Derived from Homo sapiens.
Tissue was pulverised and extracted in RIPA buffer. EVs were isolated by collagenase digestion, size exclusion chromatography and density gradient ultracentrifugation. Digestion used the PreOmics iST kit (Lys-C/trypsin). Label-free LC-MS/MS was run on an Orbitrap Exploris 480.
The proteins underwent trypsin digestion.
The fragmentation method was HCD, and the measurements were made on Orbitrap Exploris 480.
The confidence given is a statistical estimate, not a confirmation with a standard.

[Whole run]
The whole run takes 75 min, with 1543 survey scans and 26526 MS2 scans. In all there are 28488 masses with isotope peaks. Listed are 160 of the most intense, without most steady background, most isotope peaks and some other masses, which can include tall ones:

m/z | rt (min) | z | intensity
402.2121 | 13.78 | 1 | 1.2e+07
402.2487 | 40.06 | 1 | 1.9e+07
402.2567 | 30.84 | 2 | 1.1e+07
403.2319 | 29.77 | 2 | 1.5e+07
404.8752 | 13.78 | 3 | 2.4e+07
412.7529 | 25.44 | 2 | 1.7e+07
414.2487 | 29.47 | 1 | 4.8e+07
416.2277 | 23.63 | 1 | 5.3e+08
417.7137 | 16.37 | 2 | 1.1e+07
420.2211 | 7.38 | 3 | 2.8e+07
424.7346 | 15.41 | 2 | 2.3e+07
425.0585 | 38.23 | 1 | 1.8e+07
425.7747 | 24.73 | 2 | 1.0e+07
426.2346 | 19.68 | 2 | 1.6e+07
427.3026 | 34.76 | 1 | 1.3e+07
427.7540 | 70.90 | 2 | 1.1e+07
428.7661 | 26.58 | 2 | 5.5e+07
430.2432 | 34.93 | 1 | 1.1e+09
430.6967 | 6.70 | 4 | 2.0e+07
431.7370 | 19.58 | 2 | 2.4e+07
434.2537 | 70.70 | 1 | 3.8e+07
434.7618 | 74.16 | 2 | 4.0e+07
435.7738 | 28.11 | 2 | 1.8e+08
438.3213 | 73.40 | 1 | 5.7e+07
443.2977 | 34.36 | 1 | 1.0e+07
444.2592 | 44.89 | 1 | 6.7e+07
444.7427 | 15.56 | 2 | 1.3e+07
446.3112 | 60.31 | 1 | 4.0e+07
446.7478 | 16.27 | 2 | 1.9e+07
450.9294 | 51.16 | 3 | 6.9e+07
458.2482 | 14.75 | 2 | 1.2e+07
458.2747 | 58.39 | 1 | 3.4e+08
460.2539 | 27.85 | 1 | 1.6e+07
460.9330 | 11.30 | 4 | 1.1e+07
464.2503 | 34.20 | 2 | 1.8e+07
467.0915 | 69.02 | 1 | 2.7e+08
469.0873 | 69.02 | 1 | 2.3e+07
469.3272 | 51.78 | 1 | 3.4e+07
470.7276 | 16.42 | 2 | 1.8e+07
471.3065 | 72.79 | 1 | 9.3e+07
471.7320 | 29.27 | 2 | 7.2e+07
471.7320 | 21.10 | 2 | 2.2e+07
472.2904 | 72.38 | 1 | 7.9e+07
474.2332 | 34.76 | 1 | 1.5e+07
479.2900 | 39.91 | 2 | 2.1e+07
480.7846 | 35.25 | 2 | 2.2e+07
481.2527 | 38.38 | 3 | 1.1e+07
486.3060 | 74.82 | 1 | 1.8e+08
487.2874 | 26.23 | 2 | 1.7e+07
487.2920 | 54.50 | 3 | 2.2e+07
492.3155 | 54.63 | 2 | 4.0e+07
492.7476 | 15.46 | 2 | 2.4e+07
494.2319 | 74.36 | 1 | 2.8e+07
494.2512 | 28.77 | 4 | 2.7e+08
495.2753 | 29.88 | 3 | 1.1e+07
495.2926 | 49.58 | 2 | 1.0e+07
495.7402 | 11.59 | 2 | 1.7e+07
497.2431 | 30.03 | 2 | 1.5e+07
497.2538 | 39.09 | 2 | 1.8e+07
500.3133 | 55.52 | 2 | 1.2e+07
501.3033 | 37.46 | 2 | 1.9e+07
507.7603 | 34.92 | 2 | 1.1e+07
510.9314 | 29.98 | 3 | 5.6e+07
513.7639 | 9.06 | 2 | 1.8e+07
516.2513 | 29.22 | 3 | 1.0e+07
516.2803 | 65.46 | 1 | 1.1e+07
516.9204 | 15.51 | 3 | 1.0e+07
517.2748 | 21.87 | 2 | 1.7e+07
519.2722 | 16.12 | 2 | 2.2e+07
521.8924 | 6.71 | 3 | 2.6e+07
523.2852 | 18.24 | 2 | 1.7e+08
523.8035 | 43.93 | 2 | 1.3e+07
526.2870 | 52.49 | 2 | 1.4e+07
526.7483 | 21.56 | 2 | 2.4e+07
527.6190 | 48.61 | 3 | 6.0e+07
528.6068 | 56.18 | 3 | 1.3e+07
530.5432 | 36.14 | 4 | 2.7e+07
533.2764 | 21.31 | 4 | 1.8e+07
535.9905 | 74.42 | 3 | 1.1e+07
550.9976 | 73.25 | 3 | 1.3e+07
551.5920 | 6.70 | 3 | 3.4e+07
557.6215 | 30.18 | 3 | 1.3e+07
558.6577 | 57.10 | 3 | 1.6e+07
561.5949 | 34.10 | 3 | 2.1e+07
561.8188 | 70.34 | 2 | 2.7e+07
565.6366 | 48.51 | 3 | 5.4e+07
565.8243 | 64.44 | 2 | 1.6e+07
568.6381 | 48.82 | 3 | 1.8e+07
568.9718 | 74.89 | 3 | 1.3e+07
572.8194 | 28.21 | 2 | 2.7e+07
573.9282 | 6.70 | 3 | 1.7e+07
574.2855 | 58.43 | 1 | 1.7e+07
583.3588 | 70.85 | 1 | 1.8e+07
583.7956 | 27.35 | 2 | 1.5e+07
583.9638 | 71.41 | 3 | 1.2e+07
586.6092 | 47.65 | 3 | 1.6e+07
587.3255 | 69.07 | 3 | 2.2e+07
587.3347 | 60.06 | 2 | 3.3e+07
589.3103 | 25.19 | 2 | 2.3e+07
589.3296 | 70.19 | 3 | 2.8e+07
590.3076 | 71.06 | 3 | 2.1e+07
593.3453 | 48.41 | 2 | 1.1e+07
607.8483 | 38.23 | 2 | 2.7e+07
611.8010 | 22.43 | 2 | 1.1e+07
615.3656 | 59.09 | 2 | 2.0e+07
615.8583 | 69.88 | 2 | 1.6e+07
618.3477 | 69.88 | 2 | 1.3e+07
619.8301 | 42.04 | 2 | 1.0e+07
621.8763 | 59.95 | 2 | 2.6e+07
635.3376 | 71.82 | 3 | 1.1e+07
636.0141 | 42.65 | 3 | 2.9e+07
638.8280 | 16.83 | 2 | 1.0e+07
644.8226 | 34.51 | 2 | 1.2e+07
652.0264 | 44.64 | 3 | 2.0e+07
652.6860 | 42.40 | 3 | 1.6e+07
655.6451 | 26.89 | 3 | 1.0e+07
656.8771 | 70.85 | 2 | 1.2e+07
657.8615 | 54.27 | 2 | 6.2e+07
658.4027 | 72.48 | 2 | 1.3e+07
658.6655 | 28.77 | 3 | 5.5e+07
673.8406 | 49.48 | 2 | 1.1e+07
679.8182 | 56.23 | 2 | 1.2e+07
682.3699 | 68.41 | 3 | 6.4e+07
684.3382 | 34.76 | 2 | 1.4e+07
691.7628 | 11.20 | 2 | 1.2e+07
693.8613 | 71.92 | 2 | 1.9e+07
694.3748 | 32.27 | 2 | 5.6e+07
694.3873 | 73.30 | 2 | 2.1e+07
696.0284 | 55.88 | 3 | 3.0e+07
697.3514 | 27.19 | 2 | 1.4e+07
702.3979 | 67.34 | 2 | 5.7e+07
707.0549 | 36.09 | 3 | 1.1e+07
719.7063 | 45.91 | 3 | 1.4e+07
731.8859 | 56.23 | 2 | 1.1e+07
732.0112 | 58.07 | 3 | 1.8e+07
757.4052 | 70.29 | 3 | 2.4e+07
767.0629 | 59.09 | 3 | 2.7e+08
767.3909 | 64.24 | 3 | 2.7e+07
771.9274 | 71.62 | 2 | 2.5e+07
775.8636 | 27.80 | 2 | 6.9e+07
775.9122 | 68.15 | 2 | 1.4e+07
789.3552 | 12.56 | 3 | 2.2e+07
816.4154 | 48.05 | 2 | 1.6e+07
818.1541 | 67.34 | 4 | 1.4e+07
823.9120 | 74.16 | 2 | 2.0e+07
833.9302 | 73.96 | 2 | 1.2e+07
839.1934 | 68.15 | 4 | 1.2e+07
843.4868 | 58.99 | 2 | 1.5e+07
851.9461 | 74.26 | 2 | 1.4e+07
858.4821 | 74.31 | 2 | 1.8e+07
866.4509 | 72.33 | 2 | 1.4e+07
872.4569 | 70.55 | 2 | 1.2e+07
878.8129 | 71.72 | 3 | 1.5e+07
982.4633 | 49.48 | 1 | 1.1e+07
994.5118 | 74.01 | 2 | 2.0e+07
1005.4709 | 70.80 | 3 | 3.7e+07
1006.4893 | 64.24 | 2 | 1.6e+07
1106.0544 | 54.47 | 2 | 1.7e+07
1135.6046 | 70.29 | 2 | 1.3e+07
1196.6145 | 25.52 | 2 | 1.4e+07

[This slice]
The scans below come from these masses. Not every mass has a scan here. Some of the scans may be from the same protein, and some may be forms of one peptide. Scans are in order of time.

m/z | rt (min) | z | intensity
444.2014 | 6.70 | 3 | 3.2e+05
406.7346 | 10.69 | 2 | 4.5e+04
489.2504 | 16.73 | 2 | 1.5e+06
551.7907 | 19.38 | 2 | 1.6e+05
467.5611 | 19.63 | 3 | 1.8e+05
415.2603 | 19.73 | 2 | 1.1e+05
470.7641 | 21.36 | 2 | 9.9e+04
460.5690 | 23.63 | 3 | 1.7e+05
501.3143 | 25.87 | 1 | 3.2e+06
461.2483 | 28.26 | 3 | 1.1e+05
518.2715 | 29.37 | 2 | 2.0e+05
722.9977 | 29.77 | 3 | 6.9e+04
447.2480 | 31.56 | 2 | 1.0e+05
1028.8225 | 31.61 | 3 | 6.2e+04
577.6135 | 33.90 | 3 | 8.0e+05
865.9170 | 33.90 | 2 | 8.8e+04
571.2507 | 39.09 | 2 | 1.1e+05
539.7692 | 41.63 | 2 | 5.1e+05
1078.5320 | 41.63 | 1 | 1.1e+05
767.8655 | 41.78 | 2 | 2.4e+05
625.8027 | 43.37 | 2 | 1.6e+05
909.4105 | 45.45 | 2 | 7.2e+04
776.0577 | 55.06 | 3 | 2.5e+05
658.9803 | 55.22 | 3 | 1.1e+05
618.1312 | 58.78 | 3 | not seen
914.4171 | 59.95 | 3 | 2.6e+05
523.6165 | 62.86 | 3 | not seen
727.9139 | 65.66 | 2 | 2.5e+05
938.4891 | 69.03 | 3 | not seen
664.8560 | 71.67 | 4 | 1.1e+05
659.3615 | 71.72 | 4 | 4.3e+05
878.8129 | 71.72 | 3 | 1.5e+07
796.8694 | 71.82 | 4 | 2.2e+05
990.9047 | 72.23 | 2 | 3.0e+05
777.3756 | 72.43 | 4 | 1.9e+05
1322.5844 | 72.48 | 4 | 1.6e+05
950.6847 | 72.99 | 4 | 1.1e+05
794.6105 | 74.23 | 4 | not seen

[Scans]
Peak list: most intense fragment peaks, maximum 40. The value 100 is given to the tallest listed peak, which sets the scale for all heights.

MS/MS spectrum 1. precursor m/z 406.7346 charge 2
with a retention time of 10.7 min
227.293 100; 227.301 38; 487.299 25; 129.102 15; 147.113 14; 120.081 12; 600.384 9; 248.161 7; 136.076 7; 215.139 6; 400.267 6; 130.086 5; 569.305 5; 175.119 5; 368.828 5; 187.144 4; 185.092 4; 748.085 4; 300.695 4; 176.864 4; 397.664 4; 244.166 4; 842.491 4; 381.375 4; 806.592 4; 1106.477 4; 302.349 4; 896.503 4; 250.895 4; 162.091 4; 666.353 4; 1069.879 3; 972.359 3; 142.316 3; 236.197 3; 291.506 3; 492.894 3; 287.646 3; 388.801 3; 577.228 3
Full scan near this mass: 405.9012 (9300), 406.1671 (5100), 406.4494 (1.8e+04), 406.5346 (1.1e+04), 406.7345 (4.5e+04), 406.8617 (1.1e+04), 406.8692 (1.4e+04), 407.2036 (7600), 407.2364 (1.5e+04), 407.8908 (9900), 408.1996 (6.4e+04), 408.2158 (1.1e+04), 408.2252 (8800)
Peptide call: [Gln->pyro-Glu]-QTISRPK
Reliability: 0.99
Also possible: none
Identified fragments: 487.299: y4, 129.102: y1-H2O, 147.113: y1, 600.384: y5, 400.267: y3, 130.086: y1-NH3, 569.305: b5, 185.092: a2, 300.695: y5^2+, 244.166: y2, 666.353: b6

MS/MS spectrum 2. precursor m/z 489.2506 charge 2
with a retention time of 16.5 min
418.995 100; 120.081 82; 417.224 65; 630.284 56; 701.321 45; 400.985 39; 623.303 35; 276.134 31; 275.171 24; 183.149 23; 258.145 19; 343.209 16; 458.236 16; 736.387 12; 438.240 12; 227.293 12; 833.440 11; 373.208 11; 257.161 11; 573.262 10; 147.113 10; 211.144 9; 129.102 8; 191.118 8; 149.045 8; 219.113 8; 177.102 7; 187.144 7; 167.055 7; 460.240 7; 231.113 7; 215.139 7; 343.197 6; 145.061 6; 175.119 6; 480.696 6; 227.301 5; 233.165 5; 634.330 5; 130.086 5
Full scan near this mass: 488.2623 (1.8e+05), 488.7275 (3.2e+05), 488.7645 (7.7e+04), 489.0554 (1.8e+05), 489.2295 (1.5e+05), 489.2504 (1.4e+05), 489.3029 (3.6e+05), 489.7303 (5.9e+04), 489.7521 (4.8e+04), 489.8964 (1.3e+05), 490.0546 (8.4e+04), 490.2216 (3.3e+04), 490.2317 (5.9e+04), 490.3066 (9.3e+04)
Peptide call: KEEGEKEK via the M+1 peak
Reliability: 0.20
Also possible: GSPSQSTSVK, probability 0.10; something else, probability 0.70
More than one sequence is compatible with the scan.
Identified fragments (first sequence): 258.145: b2, 573.262: b5, 147.113: y1, 129.102: y1-H2O, 130.086: y1-NH3

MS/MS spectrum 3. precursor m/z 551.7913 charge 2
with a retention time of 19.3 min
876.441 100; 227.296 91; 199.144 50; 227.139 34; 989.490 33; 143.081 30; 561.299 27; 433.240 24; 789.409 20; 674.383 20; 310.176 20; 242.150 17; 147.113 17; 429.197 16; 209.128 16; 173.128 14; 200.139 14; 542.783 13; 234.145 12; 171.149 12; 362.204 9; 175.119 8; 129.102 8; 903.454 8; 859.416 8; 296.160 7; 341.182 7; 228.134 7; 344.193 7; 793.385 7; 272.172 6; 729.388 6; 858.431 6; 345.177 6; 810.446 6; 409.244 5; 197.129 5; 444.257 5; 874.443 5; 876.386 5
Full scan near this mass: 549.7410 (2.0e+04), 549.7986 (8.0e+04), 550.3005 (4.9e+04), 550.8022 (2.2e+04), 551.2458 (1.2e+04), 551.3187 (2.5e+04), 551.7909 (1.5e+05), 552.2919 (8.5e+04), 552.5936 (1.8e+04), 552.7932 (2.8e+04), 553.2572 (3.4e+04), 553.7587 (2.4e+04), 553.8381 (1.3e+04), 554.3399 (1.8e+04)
Peptide call: LEADIREEK
Reliability: 0.99
Also possible: none
Identified fragments: 989.490: y8, 561.299: y4, 789.409: y6, 674.383: y5, 147.113: y1, 429.197: b4, 542.783: prec-H2O^2+, 129.102: y1-H2O, 296.160: b3-H2O, 341.182: b6-NH3^2+

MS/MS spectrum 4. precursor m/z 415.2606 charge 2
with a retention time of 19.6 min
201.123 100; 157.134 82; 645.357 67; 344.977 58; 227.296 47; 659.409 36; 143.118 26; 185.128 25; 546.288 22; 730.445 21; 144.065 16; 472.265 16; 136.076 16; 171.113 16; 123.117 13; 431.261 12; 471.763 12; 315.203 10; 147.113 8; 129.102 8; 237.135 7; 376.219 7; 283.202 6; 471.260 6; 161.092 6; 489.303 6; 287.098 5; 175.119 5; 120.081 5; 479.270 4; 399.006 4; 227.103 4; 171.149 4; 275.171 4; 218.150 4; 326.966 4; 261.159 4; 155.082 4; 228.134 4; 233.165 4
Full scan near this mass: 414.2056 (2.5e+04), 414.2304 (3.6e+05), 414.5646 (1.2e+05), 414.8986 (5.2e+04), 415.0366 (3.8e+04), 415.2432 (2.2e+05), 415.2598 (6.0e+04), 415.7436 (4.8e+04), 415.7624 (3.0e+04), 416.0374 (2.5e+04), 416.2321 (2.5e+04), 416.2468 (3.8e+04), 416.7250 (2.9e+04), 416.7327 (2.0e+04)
Peptide call: VAGLLTQK
Reliability: 0.99
Also possible: none
Identified fragments: 659.409: y6, 143.118: a2, 730.445: y7, 171.113: b2, 147.113: y1, 129.102: y1-H2O, 376.219: y3, 489.303: y4, 275.171: y2, 228.134: b3

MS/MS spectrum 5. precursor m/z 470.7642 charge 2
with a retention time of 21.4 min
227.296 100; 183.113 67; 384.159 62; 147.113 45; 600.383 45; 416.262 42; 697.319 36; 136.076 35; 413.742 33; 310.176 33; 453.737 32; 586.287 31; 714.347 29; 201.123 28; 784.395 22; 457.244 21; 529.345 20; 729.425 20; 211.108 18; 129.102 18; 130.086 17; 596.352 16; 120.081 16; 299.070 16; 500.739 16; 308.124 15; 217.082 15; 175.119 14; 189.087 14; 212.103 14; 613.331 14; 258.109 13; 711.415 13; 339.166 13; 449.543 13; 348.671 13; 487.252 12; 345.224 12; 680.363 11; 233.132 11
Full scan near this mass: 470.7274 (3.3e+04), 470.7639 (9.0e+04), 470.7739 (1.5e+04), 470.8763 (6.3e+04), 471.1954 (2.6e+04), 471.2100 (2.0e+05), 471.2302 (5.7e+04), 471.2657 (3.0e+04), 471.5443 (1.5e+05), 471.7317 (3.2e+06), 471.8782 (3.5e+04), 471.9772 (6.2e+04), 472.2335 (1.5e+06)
Peptide call: NPEALAAVR
Reliability: 0.99
Also possible: none
Identified fragments: 600.383: y6, 416.262: y4, 413.742: y8^2+, 529.345: y5, 729.425: y7, 175.119: y1, 212.103: b2, 711.415: y7-H2O, 345.224: y3

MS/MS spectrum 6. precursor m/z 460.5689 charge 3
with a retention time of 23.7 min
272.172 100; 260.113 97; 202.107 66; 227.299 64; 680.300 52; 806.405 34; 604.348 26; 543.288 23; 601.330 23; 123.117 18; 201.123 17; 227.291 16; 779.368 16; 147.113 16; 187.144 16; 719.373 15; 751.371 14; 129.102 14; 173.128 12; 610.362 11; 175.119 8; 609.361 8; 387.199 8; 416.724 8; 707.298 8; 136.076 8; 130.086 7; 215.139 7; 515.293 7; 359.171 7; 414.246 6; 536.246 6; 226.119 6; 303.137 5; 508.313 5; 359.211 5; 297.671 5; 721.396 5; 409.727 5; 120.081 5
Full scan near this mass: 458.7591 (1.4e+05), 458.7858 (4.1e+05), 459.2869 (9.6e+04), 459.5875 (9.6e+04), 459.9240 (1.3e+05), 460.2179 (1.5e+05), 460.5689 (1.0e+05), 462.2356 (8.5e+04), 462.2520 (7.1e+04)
Peptide call: RESYSGVTLDPR
Reliability: 0.99
Also possible: none
Identified fragments: 272.172: y2, 260.113: b4-NH3^2+, 680.300: b6, 601.330: y5, 201.123: internal VT, 779.368: b7, 187.144: internal TL-CO, 751.371: a7, 173.128: internal VT-CO, 175.119: y1, 387.199: y3, 136.076: Imm-Y, 215.139: internal TL, 536.246: b4, 303.137: b5-H2O^2+

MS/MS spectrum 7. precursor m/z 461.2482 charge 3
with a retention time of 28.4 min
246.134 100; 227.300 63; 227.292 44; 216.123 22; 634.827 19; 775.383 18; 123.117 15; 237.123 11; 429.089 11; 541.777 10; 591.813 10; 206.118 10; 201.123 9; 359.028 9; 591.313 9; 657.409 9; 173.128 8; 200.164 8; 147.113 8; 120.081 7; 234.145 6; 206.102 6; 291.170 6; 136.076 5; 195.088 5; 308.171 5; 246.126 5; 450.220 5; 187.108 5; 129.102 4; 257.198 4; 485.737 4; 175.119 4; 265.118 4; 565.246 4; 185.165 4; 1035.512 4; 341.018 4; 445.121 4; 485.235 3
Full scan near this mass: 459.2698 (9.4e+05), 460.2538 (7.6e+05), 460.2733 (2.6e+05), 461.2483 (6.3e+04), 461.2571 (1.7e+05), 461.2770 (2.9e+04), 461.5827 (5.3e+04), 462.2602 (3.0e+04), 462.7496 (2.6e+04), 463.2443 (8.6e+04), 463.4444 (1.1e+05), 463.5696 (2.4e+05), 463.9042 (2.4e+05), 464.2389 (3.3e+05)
Peptide call: LSVIGHPIDSESK
Reliability: 0.99
Also possible: none
Identified fragments: 634.827: y12^2+, 775.383: y7, 541.777: y10^2+, 591.813: y11^2+ isotope, 201.123: b2, 591.313: y11^2+, 173.128: a2, 147.113: y1, 234.145: y2, 308.171: internal IGH, 450.220: y4, 129.102: y1-H2O, 485.737: y9^2+ isotope, 565.246: y5, 485.235: y9^2+

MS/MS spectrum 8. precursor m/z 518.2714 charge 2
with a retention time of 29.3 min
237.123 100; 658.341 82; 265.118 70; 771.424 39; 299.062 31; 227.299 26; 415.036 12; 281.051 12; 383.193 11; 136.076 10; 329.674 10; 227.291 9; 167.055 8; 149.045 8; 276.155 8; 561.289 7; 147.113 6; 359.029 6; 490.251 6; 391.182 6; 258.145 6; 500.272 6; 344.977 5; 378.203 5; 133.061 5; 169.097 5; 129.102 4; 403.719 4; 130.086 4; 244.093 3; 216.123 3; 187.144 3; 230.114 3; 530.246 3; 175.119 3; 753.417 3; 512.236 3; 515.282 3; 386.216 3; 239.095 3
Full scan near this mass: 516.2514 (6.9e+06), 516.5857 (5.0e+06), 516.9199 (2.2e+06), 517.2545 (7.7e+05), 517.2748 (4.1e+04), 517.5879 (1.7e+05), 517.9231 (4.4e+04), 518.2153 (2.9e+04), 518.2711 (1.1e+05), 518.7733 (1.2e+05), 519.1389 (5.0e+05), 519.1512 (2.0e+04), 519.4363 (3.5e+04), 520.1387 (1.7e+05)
Peptide call: TYLPAVDEK
Reliability: 0.99
Also possible: none
Identified fragments: 237.123: a2, 658.341: y6, 265.118: b2, 771.424: y7, 383.193: internal PAVD, 136.076: Imm-Y, 329.674: y6^2+, 276.155: y2, 561.289: y5, 147.113: y1, 490.251: y4, 391.182: y3, 258.145: y2-H2O, 378.203: b3, 169.097: internal PA, 129.102: y1-H2O, 130.086: y1-NH3, 753.417: y7-H2O, 512.236: internal PAVDE, 386.216: y7^2+

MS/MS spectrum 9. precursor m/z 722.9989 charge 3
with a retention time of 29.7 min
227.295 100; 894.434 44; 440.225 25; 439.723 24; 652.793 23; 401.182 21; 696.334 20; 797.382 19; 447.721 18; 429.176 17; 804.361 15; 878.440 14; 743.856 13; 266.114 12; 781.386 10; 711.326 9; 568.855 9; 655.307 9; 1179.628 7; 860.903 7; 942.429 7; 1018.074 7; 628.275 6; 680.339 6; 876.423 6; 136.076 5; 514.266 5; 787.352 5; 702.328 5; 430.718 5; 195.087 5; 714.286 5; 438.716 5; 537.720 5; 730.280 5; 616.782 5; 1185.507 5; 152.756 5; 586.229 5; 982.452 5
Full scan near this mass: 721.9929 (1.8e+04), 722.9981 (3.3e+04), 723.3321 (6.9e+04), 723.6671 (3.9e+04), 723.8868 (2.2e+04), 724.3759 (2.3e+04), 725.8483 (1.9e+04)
Peptide call: EGPYIGHVM[Oxidation]EGSPTGTTVM[Dioxidation]R
Reliability: 0.35
Also possible: something else, probability 0.65
Identified fragments: 894.434: y8, 696.334: y6, 797.382: y7, 447.721: y8^2+, 429.176: b4-H2O, 804.361: y15^2+, 266.114: b3-H2O, 860.903: y16^2+, 942.429: y17^2+, 628.275: b12-H2O^2+, 876.423: y8-H2O, 136.076: Imm-Y, 438.716: y8-H2O^2+, 982.452: b9-H2O

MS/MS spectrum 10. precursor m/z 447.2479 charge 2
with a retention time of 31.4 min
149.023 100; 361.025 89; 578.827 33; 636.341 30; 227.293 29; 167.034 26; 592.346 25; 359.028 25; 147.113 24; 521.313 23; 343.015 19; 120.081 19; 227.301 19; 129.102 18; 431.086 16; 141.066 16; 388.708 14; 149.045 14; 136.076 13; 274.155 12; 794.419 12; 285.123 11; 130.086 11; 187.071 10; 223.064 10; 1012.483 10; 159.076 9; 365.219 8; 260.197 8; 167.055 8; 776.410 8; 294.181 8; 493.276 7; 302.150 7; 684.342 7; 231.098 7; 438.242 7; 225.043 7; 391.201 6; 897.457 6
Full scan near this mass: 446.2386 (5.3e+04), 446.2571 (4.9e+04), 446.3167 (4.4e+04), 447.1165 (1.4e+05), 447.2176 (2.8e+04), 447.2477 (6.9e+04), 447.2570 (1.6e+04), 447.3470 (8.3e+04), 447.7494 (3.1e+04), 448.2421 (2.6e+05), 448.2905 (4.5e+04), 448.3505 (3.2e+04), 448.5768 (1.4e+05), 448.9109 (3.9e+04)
Peptide call: VW[Oxidation]VQAFK
Reliability: 0.90
Also possible: none
Identified fragments: 592.346: y5, 147.113: y1, 120.081: Imm-F, 129.102: y1-H2O, 274.155: a2, 794.419: y6, 130.086: y1-NH3, 365.219: y3, 294.181: y2, 493.276: y4, 302.150: b2, 438.242: prec-H2O^2+

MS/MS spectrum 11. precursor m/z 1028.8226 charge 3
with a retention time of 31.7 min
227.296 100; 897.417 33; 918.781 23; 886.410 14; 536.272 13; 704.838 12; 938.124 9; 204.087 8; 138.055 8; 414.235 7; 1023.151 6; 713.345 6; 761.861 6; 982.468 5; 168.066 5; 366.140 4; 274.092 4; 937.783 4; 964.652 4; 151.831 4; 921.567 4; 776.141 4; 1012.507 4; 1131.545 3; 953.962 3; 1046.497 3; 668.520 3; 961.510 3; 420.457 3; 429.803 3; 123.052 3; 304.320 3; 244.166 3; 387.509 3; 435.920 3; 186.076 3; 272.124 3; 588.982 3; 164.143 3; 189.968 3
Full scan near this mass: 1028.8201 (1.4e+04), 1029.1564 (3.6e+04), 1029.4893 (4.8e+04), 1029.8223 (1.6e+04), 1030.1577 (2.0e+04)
Peptide call: GDTGPP[Oxidation]GPQGLQGLP[Oxidation]GTGGPP[Oxidation]GENGKP[Oxidation]GEP[Oxidation]GPK
Reliability: 0.30
Also possible: something else, probability 0.70
Identified fragments: 897.417: y19^2+, 704.838: y14^2+, 938.124: y30^3+ isotope, 414.235: y4, 1023.151: prec-NH3^3+, 713.345: y7, 761.861: y16^2+, 982.468: y21^2+, 937.783: y30^3+, 1012.507: y10, 1131.545: y24^2+, 953.962: y20^2+, 1046.497: y22^2+, 244.166: y2, 272.124: internal P[Oxidation]GT

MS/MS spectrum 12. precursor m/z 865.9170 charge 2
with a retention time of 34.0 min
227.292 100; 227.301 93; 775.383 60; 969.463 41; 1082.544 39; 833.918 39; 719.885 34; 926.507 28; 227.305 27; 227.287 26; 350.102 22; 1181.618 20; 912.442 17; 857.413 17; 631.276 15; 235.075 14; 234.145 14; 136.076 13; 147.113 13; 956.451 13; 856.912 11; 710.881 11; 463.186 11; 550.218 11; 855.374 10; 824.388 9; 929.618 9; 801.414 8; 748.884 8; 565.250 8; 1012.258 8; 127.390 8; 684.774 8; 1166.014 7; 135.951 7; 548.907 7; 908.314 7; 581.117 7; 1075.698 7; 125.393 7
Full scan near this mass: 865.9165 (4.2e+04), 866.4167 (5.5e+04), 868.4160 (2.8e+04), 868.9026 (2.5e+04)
Compared with scan 7, this peptide measures about 349.10 Da heavier. Shared peaks include scan 7's y1, y2, y5 and y7. Shifted by that mass: scan 7's b2 to 550.218 (b5 here).
Peptide call: M[Oxidation]SDLSVIGHPIDSESK
Reliability: 0.99
Also possible: none
Identified fragments: 775.383: y7, 969.463: y9, 1082.544: y10, 833.918: prec-CH4SO^2+, 350.102: b3, 1181.618: y11, 912.442: y8, 857.413: prec-H2O^2+ isotope, 631.276: b6-H2O, 235.075: b2, 234.145: y2, 147.113: y1, 956.451: b9, 856.912: prec-H2O^2+, 463.186: b4, 550.218: b5, 748.884: y14^2+, 565.250: y5

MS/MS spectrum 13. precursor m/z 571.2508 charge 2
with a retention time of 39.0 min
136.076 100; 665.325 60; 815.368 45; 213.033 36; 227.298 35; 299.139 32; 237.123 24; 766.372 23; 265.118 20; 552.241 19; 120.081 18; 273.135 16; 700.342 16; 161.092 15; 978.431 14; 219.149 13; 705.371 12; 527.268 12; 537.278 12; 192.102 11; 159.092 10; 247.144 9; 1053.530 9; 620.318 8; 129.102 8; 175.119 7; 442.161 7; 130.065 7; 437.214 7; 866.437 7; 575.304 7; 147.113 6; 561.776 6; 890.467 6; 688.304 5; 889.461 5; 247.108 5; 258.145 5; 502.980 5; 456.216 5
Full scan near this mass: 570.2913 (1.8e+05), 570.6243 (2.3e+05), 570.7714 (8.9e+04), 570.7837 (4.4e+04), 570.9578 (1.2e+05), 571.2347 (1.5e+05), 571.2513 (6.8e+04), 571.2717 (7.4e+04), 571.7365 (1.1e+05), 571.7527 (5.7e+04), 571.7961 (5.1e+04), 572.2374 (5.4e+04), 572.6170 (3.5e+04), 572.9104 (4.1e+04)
Peptide call: YYDYSGAFR
Reliability: 0.99
Also possible: none
Identified fragments: 136.076: Imm-Y, 815.368: y7, 299.139: a2, 120.081: Imm-F, 700.342: y6, 978.431: y8, 537.278: y5, 175.119: y1, 442.161: b3

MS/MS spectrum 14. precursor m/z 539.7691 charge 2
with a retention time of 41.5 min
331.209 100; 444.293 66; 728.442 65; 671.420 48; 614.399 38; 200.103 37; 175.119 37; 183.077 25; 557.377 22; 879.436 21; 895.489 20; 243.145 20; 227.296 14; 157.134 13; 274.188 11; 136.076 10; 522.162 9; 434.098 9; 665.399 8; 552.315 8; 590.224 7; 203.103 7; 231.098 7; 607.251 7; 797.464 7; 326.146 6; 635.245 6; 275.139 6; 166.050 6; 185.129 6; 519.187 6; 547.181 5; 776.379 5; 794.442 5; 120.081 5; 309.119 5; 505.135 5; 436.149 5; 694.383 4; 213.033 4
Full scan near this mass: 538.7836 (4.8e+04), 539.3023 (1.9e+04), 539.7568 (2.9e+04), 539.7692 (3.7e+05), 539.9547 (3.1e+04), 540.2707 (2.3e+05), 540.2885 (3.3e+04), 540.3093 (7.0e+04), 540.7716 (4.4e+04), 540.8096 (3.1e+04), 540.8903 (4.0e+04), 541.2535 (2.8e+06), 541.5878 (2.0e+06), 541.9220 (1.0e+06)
Peptide call: AQC[Trioxidation]GGGLLGVR
Reliability: 0.90
Also possible: none
Identified fragments: 331.209: y3, 444.293: y4, 728.442: y8, 671.420: y7, 614.399: y6, 200.103: b2, 175.119: y1, 183.077: b2-NH3, 557.377: y5, 879.436: y9, 274.188: y2, 522.162: b6, 607.251: a7, 635.245: b7, 505.135: b6-NH3

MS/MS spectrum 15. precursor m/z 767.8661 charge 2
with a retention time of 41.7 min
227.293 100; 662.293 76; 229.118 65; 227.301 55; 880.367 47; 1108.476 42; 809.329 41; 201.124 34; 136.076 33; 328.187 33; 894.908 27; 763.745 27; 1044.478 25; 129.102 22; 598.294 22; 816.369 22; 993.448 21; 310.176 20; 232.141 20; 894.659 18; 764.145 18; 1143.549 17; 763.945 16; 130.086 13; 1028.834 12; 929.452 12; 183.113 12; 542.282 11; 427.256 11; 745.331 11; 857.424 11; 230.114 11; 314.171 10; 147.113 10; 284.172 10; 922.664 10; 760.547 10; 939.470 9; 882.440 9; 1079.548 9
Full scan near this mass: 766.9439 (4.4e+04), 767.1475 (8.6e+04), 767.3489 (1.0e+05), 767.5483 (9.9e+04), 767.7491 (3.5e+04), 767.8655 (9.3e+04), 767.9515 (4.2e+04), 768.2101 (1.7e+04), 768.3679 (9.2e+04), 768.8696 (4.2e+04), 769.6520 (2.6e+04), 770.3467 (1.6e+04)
Peptide call: EVVVDLAM[Oxidation]PM[Oxidation]ADGR
Reliability: 0.99
Also possible: none
Identified fragments: 662.293: y6, 229.118: b2, 880.367: y8, 1108.476: y10, 809.329: y7, 201.124: a2, 328.187: b3, 1044.478: y10-CH4SO, 598.294: y6-CH4SO, 816.369: y8-CH4SO, 993.448: y9, 310.176: b3-H2O, 232.141: y2, 1143.549: y11-CH4SO, 929.452: y9-CH4SO, 542.282: b5, 427.256: b4, 745.331: y7-CH4SO, 314.171: internal VVD

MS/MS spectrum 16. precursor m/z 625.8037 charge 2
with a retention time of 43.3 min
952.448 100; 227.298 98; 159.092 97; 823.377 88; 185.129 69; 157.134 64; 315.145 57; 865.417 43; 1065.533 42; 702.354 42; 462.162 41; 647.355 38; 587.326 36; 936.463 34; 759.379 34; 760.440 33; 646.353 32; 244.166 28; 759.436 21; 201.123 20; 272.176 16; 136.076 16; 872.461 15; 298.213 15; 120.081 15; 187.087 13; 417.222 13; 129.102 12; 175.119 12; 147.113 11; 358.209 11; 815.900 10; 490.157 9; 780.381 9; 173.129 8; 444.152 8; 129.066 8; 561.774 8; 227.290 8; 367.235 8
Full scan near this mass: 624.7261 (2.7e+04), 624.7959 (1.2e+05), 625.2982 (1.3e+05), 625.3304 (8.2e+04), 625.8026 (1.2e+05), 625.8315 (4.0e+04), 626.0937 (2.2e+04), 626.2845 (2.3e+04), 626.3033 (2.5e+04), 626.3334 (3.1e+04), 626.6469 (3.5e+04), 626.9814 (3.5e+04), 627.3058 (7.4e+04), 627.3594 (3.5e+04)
Peptide call: GAWLGM[Oxidation]NFNPK
Reliability: 0.99
Also possible: none
Identified fragments: 159.092: Imm-W, 823.377: y7, 315.145: b3, 936.463: y8, 759.379: y7-CH4SO, 244.166: y2, 872.461: y8-CH4SO, 120.081: Imm-F, 129.102: y1-H2O, 147.113: y1, 358.209: y3, 129.066: b2, 561.774: y9^2+
Looks chimeric with: ALLSYDGLNQR/2 at m/z 625.33, with 175.119: y1, 185.129: b2, 298.213: b3, 417.222: y3, 587.326: y5, 702.354: y6, 865.417: y7, 952.448: y8, 1065.533: y9

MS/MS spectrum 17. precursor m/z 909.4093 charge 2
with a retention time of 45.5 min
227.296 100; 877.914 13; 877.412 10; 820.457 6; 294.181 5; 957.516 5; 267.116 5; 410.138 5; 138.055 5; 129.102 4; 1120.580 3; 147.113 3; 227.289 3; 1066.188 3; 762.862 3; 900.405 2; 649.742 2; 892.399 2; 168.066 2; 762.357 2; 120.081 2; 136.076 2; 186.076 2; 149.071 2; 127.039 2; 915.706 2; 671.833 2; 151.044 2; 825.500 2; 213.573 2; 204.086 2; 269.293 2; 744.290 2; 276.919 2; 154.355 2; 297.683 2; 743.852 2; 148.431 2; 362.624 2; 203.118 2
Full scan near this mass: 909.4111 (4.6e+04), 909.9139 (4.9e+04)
Peptide call: M[Oxidation]FDSSNYHGQDLLFK
Reliability: 0.99
Also possible: none
Identified fragments: 877.914: prec-CH4SO^2+ isotope, 877.412: prec-CH4SO^2+, 820.457: y7, 294.181: y2, 957.516: y8, 267.116: a2, 410.138: b3, 129.102: y1-H2O, 1120.580: y9, 147.113: y1, 762.862: y13^2+ isotope, 900.405: prec-H2O^2+, 649.742: b11^2+, 762.357: y13^2+, 120.081: Imm-F, 136.076: Imm-Y

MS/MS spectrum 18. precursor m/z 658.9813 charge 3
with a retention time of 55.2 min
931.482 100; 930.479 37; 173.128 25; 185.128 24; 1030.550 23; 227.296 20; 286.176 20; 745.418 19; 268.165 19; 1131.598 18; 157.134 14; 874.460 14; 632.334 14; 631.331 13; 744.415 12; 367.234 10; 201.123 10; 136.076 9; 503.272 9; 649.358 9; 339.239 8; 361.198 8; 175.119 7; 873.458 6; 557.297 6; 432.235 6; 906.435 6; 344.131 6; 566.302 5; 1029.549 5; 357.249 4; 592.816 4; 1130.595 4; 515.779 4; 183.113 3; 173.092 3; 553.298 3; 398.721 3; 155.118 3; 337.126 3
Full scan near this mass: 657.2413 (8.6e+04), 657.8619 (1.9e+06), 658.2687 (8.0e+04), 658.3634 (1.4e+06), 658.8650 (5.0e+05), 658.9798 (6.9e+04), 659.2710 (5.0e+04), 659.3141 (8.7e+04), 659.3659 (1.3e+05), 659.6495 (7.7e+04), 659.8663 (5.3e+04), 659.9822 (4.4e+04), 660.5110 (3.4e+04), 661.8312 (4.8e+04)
Peptide call: DILDWEESNELQNLEK
Reliability: 0.80
Also possible: something else, probability 0.20
Identified fragments: 631.331: y5, 744.415: y6, 201.123: a2, 503.272: y4, 873.458: y7
Looks chimeric with: LATVGELQAAWR/2 at m/z 657.86, with 175.119: y1, 185.128: b2, 286.176: b3, 361.198: y2, 432.235: y3, 930.479: y8, 1029.549: y9, 1130.595: y10

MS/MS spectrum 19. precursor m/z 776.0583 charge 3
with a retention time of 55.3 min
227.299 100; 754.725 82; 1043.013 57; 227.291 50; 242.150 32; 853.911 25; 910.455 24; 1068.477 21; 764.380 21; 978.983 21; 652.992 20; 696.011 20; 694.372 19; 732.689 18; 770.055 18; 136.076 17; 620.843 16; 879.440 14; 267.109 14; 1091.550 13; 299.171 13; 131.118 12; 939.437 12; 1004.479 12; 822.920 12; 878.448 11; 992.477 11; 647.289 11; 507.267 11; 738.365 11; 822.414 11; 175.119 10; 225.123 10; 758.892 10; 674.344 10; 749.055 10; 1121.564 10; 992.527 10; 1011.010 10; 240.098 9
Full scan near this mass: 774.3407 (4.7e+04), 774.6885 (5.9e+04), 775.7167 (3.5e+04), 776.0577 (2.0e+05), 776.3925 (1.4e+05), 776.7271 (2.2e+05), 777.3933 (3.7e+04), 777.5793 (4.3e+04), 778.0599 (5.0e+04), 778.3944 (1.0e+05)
Peptide call: LQGAHLTSILSHEEQM[Oxidation]FVNR
Reliability: 0.99
Also possible: none
Identified fragments: 754.725: prec-CH4SO^3+, 1043.013: y18^2+, 242.150: b2, 853.911: y14^2+, 910.455: y15^2+, 1068.477: y8, 978.983: y16^2+, 694.372: b13^2+, 770.055: prec-H2O^3+, 620.843: b12-H2O^2+, 299.171: b3, 939.437: y7, 1004.479: y8-CH4SO, 822.920: b15^2+, 507.267: b5, 738.365: y19^3+, 175.119: y1, 225.123: b2-NH3, 758.892: b14^2+, 1011.010: y18-CH4SO^2+

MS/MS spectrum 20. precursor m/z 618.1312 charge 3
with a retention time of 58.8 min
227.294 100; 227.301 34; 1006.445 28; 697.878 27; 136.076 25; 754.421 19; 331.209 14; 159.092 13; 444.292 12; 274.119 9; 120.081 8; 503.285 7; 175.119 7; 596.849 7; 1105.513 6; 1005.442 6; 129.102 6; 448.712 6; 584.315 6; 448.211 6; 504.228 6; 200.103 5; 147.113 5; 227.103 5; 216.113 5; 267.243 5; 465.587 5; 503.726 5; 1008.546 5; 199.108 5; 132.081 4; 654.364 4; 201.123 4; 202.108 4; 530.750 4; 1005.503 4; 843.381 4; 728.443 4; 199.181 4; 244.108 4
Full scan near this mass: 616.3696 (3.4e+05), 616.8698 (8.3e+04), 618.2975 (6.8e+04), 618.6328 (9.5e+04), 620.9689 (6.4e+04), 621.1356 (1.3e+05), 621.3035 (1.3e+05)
Peptide call: unidentified

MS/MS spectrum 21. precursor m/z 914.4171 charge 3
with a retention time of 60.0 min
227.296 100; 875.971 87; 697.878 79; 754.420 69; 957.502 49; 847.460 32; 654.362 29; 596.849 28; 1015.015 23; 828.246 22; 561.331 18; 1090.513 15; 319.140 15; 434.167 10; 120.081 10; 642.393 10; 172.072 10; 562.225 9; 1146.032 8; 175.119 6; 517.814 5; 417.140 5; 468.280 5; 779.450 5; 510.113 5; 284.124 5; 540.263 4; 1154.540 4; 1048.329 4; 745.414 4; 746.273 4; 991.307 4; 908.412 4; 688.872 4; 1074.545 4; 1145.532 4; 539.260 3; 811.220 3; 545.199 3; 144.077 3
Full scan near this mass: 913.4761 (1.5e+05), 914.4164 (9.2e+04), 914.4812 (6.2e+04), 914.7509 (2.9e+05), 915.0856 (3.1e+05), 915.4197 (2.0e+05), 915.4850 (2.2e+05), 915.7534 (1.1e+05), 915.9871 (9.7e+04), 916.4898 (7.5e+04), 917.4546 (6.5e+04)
Peptide call: NGFDQC[Trioxidation]DYGWLSDASVRHPVTVAR
Reliability: 0.90
Also possible: none
Identified fragments: 875.971: y16^2+, 697.878: y13^2+, 754.420: y14^2+, 957.502: y17^2+, 847.460: y15^2+, 654.362: y12^2+, 596.849: y11^2+, 1015.015: y18^2+, 828.246: b7, 561.331: y10^2+, 1090.513: y19^2+, 319.140: b3, 434.167: b4, 120.081: Imm-F, 642.393: y6, 172.072: b2, 562.225: b5, 1146.032: y20-NH3^2+, 175.119: y1, 517.814: y9^2+, 417.140: b4-NH3, 468.280: y8^2+, 779.450: y7, 510.113: internal DQC[Trioxidation]D, 1154.540: y20^2+, 1048.329: b9, 745.414: y14-H2O^2+, 991.307: b8, 908.412: prec-H2O^3+, 688.872: y13-H2O^2+, 1145.532: y20-H2O^2+, 811.220: b7-NH3, 545.199: b5-NH3, 144.077: a2

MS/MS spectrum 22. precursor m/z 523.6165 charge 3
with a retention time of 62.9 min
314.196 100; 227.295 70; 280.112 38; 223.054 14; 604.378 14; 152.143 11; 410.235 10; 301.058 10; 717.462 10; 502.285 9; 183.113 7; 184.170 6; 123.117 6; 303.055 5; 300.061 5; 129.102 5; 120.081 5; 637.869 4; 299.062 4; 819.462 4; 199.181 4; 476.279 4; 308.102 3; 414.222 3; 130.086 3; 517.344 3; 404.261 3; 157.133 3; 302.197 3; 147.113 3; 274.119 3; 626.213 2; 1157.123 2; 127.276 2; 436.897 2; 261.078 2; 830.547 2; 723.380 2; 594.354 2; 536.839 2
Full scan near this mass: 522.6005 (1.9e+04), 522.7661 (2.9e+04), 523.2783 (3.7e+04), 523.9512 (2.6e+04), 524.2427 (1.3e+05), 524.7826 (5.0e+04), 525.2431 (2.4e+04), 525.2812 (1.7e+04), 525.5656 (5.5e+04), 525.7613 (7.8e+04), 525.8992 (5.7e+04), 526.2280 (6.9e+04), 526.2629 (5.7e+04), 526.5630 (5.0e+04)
Peptide call: M[Oxidation]FSDEILLSLTRK
Reliability: 0.90
Also possible: none
Identified fragments: 604.378: y5, 717.462: y6, 502.285: prec-CH4SO^3+, 129.102: y1-H2O, 120.081: Imm-F, 637.869: y11^2+, 130.086: y1-NH3, 517.344: y4, 404.261: y3, 147.113: y1, 626.213: b5, 830.547: y7, 594.354: y10^2+, 536.839: y9^2+

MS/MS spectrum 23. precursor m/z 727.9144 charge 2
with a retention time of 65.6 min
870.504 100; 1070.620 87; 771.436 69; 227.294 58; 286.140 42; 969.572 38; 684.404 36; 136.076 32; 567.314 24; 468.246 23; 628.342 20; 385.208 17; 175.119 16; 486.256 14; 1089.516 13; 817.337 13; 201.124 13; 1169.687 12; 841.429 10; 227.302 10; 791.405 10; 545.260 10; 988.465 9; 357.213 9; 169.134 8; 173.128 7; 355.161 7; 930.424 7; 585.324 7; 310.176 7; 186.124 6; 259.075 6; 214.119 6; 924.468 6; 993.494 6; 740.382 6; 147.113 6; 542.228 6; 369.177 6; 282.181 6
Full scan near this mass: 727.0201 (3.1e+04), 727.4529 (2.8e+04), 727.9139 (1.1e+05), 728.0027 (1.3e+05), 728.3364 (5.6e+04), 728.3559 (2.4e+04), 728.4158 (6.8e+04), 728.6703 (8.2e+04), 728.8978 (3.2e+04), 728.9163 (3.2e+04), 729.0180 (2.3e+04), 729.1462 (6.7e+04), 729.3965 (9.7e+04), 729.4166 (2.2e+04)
Peptide call: GDIVTVVSPALLDR
Reliability: 0.99
Also possible: none
Identified fragments: 870.504: y8, 1070.620: y10, 286.140: b3, 969.572: y9, 567.314: b6-H2O, 468.246: b5-H2O, 385.208: b4, 175.119: y1, 486.256: b5, 201.124: internal VT, 1169.687: y11, 357.213: a4, 173.128: internal VT-CO, 585.324: b6, 282.181: internal PAL

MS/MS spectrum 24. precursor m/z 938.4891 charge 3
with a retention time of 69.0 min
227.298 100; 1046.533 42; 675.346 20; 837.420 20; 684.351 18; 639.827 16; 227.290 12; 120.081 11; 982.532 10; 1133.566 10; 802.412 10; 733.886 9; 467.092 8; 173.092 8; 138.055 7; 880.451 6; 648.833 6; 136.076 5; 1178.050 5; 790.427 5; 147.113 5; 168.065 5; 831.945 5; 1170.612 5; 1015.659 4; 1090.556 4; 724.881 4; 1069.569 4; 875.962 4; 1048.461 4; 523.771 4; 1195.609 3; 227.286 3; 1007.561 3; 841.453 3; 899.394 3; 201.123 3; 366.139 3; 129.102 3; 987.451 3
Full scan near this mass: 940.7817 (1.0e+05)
Peptide call: LGELSAHATPAFTAVLTSPFPASGM[Oxidation]PVK
Reliability: 0.70
Also possible: LGELSAHATPAFTAVLTSPFPASGMP[Oxidation]VK, probability 0.10; LGELSAHATPAFTAVLTSPFP[Oxidation]ASGMPVK, probability 0.10
Same sequence; the site is what is uncertain.
Identified fragments (first sequence): 1046.533: y10, 675.346: b14-H2O^2+, 684.351: b14^2+, 639.827: b13-H2O^2+, 120.081: Imm-F, 982.532: y10-CH4SO, 1133.566: y11, 802.412: y8, 733.886: b15^2+, 173.092: internal AT, 880.451: b9, 648.833: b13^2+, 790.427: b16^2+, 147.113: y1, 831.945: b17-H2O^2+, 1170.612: y12-CH4SO, 724.881: b15-H2O^2+, 1069.569: y11-CH4SO, 523.771: y10^2+, 1195.609: b12, 201.123: internal LS, 129.102: y1-H2O

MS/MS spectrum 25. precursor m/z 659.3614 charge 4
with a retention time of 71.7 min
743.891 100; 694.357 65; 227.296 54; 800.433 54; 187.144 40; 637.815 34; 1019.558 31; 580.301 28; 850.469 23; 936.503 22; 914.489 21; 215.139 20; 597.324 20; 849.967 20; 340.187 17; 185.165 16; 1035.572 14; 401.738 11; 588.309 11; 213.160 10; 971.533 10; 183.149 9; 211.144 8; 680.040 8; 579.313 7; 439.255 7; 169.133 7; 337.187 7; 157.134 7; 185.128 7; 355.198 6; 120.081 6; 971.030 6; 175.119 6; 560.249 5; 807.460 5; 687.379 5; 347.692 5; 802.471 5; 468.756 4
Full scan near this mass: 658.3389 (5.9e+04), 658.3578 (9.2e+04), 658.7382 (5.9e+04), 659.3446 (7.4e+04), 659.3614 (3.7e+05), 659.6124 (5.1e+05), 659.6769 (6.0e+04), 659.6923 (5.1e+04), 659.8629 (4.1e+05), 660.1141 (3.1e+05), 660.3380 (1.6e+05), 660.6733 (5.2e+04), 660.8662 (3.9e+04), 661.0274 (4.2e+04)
Peptide call: TLEGPVPLEVIVIDQNDNRPIFR
Reliability: 0.99
Also possible: none
Identified fragments: 743.891: y12^2+, 694.357: y11^2+, 800.433: y13^2+, 187.144: a2, 637.815: y10^2+, 1019.558: y17^2+, 580.301: y9^2+, 850.469: y14^2+ isotope, 936.503: b9, 914.489: y15^2+, 215.139: b2, 597.324: b6, 849.967: y14^2+, 340.187: internal PLE, 185.165: internal VI-CO, 1035.572: b10, 401.738: y6^2+, 213.160: internal VI, 971.533: y16^2+ isotope, 183.149: internal PL-CO, 211.144: internal PL, 680.040: y17^3+, 579.313: b6-H2O, 439.255: internal VPLE, 120.081: Imm-F, 971.030: y16^2+, 175.119: y1, 807.460: b8, 802.471: y6

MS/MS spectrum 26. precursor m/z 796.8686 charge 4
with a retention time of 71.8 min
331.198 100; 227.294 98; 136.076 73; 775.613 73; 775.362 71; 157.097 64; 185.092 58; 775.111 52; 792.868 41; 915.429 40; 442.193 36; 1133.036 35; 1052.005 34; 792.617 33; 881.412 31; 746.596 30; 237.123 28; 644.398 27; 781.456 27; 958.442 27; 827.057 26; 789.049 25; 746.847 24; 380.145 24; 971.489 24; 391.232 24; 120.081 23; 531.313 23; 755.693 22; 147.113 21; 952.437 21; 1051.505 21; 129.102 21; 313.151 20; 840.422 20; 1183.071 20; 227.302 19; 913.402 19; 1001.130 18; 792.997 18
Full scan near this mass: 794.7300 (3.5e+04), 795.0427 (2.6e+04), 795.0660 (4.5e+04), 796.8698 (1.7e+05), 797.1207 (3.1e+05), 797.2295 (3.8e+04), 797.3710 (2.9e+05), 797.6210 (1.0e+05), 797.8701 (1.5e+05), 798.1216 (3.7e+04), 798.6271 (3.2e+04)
Peptide call: SPQETYDVYC[Carbamidomethyl]YVDHLDGDVFHLTVPSK
Reliability: 0.99
Also possible: none
Identified fragments: 331.198: y3, 136.076: Imm-Y, 775.613: y26^4+ 2nd isotope, 775.362: y26^4+ isotope, 157.097: a2, 185.092: b2, 775.111: y26^4+, 792.868: prec-NH3^4+ isotope, 442.193: b4, 1133.036: y19^2+, 1052.005: y18^2+ isotope, 792.617: prec-NH3^4+, 881.412: y22^3+, 644.398: y6, 781.456: y7, 827.057: y21^3+, 380.145: internal TYD, 971.489: y17^2+, 391.232: y7^2+, 120.081: Imm-F, 531.313: y5, 755.693: y19^3+, 147.113: y1, 1051.505: y18^2+, 129.102: y1-H2O, 313.151: b3, 840.422: y15^2+

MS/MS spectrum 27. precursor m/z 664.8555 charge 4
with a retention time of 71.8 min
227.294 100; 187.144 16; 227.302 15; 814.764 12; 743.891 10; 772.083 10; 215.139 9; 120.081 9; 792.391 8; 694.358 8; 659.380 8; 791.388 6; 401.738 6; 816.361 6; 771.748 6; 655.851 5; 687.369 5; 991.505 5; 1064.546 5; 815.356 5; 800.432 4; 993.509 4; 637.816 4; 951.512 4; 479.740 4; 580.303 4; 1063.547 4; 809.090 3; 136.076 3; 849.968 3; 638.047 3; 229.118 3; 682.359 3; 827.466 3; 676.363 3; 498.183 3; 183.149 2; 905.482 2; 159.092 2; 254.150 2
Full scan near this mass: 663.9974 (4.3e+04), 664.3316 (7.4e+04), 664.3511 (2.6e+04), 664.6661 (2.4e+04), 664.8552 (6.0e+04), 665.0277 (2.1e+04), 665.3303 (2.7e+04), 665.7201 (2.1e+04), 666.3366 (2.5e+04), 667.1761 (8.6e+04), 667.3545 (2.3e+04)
Peptide call: TLEGPVPLEVIVIDQNDNRPIFR and a sodium ion in place of a proton (+21.982 Da), position not fixed by the fragments
Reliability: 0.40
Also possible: something else, probability 0.60
Identified fragments: 187.144: a2, 814.764: y21^3+, 743.891: y12^2+, 772.083: y20^3+ isotope, 215.139: b2, 120.081: Imm-F, 694.358: y11^2+, 401.738: y6^2+, 771.748: y20^3+, 687.369: y17^3+, 800.432: y13^2+, 637.816: y10^2+, 580.303: y9^2+, 849.968: y14^2+, 676.363: b7-H2O, 254.150: internal GPV

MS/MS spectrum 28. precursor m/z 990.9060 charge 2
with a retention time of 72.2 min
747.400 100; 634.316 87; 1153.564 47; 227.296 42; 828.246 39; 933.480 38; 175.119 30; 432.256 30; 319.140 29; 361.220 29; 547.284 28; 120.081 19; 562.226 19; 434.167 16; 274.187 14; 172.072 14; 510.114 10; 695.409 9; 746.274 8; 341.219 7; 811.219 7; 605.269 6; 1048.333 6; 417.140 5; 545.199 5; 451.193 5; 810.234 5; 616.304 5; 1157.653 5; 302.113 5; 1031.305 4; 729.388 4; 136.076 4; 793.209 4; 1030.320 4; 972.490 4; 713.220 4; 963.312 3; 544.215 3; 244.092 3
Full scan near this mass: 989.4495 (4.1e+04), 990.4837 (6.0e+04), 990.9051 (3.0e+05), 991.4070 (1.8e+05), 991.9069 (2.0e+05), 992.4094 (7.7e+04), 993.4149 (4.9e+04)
Compared with scan 21, the neutral mass is about 760.43 Da lighter. Shared peaks include that scan's b2, b3, b4, b5, b7, b9 and y1.
Peptide call: NGFDQC[Trioxidation]DYGWLSDASVR
Reliability: 0.90
Also possible: none
Identified fragments: 747.400: y7, 634.316: y6, 1153.564: y10, 828.246: b7, 933.480: y8, 175.119: y1, 432.256: y4, 319.140: b3, 361.220: y3, 547.284: y5, 120.081: Imm-F, 562.226: b5, 434.167: b4, 274.187: y2, 172.072: b2, 510.114: internal DQC[Trioxidation]D, 811.219: b7-NH3, 1048.333: b9, 417.140: b4-NH3, 545.199: b5-NH3, 810.234: b7-H2O, 616.304: y6-H2O, 302.113: b3-NH3, 1031.305: b9-NH3, 729.388: y7-H2O, 136.076: Imm-Y, 1030.320: b9-H2O, 972.490: y9-H2O, 713.220: b6, 544.215: b5-H2O, 244.092: internal DQ

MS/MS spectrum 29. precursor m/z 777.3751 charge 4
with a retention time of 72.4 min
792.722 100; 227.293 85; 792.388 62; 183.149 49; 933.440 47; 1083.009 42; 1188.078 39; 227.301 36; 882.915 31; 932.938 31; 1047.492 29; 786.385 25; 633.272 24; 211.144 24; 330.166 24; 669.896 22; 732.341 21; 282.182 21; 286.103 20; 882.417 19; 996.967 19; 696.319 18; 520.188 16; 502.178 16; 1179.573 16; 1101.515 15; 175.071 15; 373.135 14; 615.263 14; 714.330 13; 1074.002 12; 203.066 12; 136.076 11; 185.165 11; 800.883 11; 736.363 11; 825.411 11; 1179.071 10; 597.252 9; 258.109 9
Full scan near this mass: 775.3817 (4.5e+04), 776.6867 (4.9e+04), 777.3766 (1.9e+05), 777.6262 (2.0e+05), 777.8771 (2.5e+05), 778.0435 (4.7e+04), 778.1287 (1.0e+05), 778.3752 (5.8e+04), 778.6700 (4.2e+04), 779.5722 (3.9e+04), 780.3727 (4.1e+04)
Peptide call: DSTSELVPIATQTYEAWLGHEYLHAM[Oxidation]K
Reliability: 0.90
Also possible: none
Identified fragments: 792.722: y20^3+ isotope, 792.388: y20^3+, 183.149: internal PI-CO, 933.440: y15^2+ isotope, 1083.009: y18^2+, 1188.078: y20^2+, 882.915: y14^2+ isotope, 932.938: y15^2+, 1047.492: y17^2+, 633.272: b6, 211.144: internal PI, 330.166: internal SEL, 732.341: b7, 282.182: internal PIA, 286.103: b3-H2O, 882.417: y14^2+, 996.967: y16^2+, 520.188: b5, 502.178: b5-H2O, 1179.573: y20-NH3^2+, 1101.515: y9, 175.071: a2, 373.135: b4-H2O, 615.263: b6-H2O, 714.330: b7-H2O, 1074.002: y18-H2O^2+, 203.066: b2, 136.076: Imm-Y, 800.883: y13^2+, 736.363: y12^2+, 825.411: y21^3+, 1179.071: y20-H2O^2+

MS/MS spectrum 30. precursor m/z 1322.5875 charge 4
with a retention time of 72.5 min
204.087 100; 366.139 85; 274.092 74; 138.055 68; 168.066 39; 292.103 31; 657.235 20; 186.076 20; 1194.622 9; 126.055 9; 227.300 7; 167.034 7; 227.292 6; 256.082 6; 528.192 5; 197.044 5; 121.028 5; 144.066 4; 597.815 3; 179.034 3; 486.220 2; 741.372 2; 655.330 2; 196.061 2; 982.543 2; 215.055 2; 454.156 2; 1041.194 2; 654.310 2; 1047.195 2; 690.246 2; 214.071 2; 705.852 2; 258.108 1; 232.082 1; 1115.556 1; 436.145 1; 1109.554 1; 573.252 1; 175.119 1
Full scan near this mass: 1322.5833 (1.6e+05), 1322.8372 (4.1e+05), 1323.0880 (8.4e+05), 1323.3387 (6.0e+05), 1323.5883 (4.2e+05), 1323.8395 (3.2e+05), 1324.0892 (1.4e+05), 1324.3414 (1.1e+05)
Peptide call: unidentified

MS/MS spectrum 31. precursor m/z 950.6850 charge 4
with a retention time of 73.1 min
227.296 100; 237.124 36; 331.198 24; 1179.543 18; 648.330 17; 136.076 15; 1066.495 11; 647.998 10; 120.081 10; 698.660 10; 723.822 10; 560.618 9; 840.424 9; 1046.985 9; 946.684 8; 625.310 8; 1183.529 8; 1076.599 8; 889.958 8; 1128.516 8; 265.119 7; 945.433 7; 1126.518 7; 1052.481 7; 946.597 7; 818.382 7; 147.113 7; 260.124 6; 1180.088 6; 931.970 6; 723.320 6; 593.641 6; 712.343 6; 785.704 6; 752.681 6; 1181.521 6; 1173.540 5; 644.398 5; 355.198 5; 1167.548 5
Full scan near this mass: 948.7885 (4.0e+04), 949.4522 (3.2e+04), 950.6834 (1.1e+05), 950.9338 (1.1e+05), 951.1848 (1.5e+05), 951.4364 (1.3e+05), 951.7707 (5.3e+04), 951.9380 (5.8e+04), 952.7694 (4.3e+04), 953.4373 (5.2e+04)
Peptide call: TYGFRSPQETYDVYC[Trioxidation]YVDHLDGDVFHLTVPSK
Reliability: 0.40
Also possible: something else, probability 0.60
Identified fragments: 237.124: a2, 331.198: y3, 648.330: y17^3+ isotope, 136.076: Imm-Y, 1066.495: b9, 647.998: y17^3+, 120.081: Imm-F, 723.822: b12^2+ isotope, 560.618: y15^3+, 840.424: y15^2+, 1046.985: y18^2+, 625.310: b5, 889.958: y16^2+, 1128.516: y19^2+, 265.119: b2, 147.113: y1, 723.320: b12^2+, 593.641: y16^3+, 712.343: b6, 785.704: y20^3+, 752.681: y19^3+, 644.398: y6, 1167.548: b10

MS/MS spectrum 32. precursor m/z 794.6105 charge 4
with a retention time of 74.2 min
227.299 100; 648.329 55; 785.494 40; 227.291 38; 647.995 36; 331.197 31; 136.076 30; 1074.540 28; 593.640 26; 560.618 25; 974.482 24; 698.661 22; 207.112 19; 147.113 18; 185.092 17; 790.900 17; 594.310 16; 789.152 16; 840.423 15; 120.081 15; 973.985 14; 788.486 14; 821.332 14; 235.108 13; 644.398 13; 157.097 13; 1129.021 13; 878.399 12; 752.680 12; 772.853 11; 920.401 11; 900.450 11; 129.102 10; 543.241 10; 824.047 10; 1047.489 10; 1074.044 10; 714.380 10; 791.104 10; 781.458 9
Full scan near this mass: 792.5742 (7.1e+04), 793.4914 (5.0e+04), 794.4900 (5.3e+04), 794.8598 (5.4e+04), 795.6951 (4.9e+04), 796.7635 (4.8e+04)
Against scan 26, the neutral mass is about 9.03 Da lighter. The peaks in common include scan 26's b2, y1, y3, y6, y7 and y15^2+. Moved by the same mass, divided by the ion's charge: scan 26's y19^3+ to 752.680, y21^3+ to 824.047, y22^3+ to 878.399, y26^4+ to 772.853.
Peptide call: SPQETYDVYC[Trioxidation]YVDHLDGDVFHLTVPSK
Reliability: 0.85
Also possible: something else, probability 0.15
Identified fragments: 648.329: y17^3+ isotope, 647.995: y17^3+, 331.197: y3, 136.076: Imm-Y, 593.640: y16^3+, 560.618: y15^3+, 147.113: y1, 185.092: b2, 840.423: y15^2+, 120.081: Imm-F, 821.332: b7, 644.398: y6, 157.097: a2, 878.399: y22^3+, 752.680: y19^3+, 772.853: y26^4+, 920.401: b8, 129.102: y1-H2O, 543.241: b5, 824.047: y21^3+, 714.380: y13^2+, 781.458: y7

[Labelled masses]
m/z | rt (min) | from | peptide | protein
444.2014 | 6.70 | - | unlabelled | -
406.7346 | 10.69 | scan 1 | [Gln->pyro-Glu]-QTISRPK | IGHM (or a close relative)
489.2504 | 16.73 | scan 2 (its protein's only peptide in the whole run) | KEEGEKEK via the M+1 peak (only a guess) | UBN2, if the peptide is right (rests on one peptide)
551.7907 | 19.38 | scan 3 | LEADIREEK | TRIM5 (or a close relative)
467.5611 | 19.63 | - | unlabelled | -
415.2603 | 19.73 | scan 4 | VAGLLTQK | IGF2R
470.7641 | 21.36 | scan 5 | NPEALAAVR | PTGIS
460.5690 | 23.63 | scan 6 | RESYSGVTLDPR | C5
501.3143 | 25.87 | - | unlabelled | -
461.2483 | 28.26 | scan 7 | LSVIGHPIDSESK | VCAN
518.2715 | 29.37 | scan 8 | TYLPAVDEK | APOC2
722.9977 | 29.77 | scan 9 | EGPYIGHVM[Oxidation]EGSPTGTTVM[Dioxidation]R (only a guess) | CDH13, if the peptide is right
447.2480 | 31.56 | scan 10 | VW[Oxidation]VQAFK | LAMP1
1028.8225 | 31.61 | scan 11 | GDTGPP[Oxidation]GPQGLQGLP[Oxidation]GTGGPP[Oxidation]GENGKP[Oxidation]GEP[Oxidation]GPK (only a guess) | COL3A1, if the peptide is right
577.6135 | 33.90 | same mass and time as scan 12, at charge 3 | M[Oxidation]SDLSVIGHPIDSESK | VCAN
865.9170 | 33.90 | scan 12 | M[Oxidation]SDLSVIGHPIDSESK | VCAN
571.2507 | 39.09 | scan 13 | YYDYSGAFR | MELTF
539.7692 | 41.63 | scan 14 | AQC[Trioxidation]GGGLLGVR | VCAN
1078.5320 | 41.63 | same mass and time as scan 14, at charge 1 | AQC[Trioxidation]GGGLLGVR | VCAN
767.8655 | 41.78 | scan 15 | EVVVDLAM[Oxidation]PM[Oxidation]ADGR | PTGIS
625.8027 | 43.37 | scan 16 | GAWLGM[Oxidation]NFNPK | MRC2
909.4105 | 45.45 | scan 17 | M[Oxidation]FDSSNYHGQDLLFK | MELTF
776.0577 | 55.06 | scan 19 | LQGAHLTSILSHEEQM[Oxidation]FVNR | VCAN
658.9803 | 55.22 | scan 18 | DILDWEESNELQNLEK (uncertain) | TRIM5, if the peptide is right
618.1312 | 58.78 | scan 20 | unlabelled | -
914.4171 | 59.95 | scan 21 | NGFDQC[Trioxidation]DYGWLSDASVRHPVTVAR | VCAN
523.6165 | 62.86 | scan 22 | M[Oxidation]FSDEILLSLTRK | POGLUT3
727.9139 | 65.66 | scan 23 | GDIVTVVSPALLDR | CDH13
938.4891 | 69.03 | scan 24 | LGELSAHATPAFTAVLTSPFPASGM[Oxidation]PVK (site uncertain) | COL8A2
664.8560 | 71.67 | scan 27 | TLEGPVPLEVIVIDQNDNRPIFR with a sodium ion in place of a proton (+21.982 Da); the site is not settled (only a guess) | CDH13, if the peptide is right
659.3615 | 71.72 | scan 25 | TLEGPVPLEVIVIDQNDNRPIFR | CDH13
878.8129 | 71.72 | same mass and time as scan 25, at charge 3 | TLEGPVPLEVIVIDQNDNRPIFR | CDH13
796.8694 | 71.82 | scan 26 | SPQETYDVYC[Carbamidomethyl]YVDHLDGDVFHLTVPSK | VCAN
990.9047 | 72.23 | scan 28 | NGFDQC[Trioxidation]DYGWLSDASVR | VCAN
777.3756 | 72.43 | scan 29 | DSTSELVPIATQTYEAWLGHEYLHAM[Oxidation]K | MELTF
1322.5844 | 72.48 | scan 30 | unlabelled | -
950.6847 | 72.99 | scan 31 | TYGFRSPQETYDVYC[Trioxidation]YVDHLDGDVFHLTVPSK (only a guess) | VCAN, if the peptide is right
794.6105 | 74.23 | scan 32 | SPQETYDVYC[Trioxidation]YVDHLDGDVFHLTVPSK | VCAN

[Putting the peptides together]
- Scans 5 and 15: 2 peptides of Prostacyclin synthase (PTGIS, Q16647). These scans cover residues 302-310 and 360-373 of its 500 residues.
- Scans 7, 12, 14, 19, 21, 26, 28 and 32: 7 peptides of Versican core protein (VCAN, P13611). These scans cover residues 234-260, 289-323, 1337-1352 and 3199-3218 of its 3396 residues. Scan 31 may belong here too.
- Scans 13, 17 and 29: 3 peptides of Melanotransferrin (MELTF, P08582). These scans cover residues 207-215, 327-353 and 660-674 of its 738 residues.
- Scans 23 and 25: 2 peptides of Cadherin-13 (CDH13, P55290). These scans cover residues 224-246 and 306-319 of its 713 residues. Scans 9 and 27 may belong here too.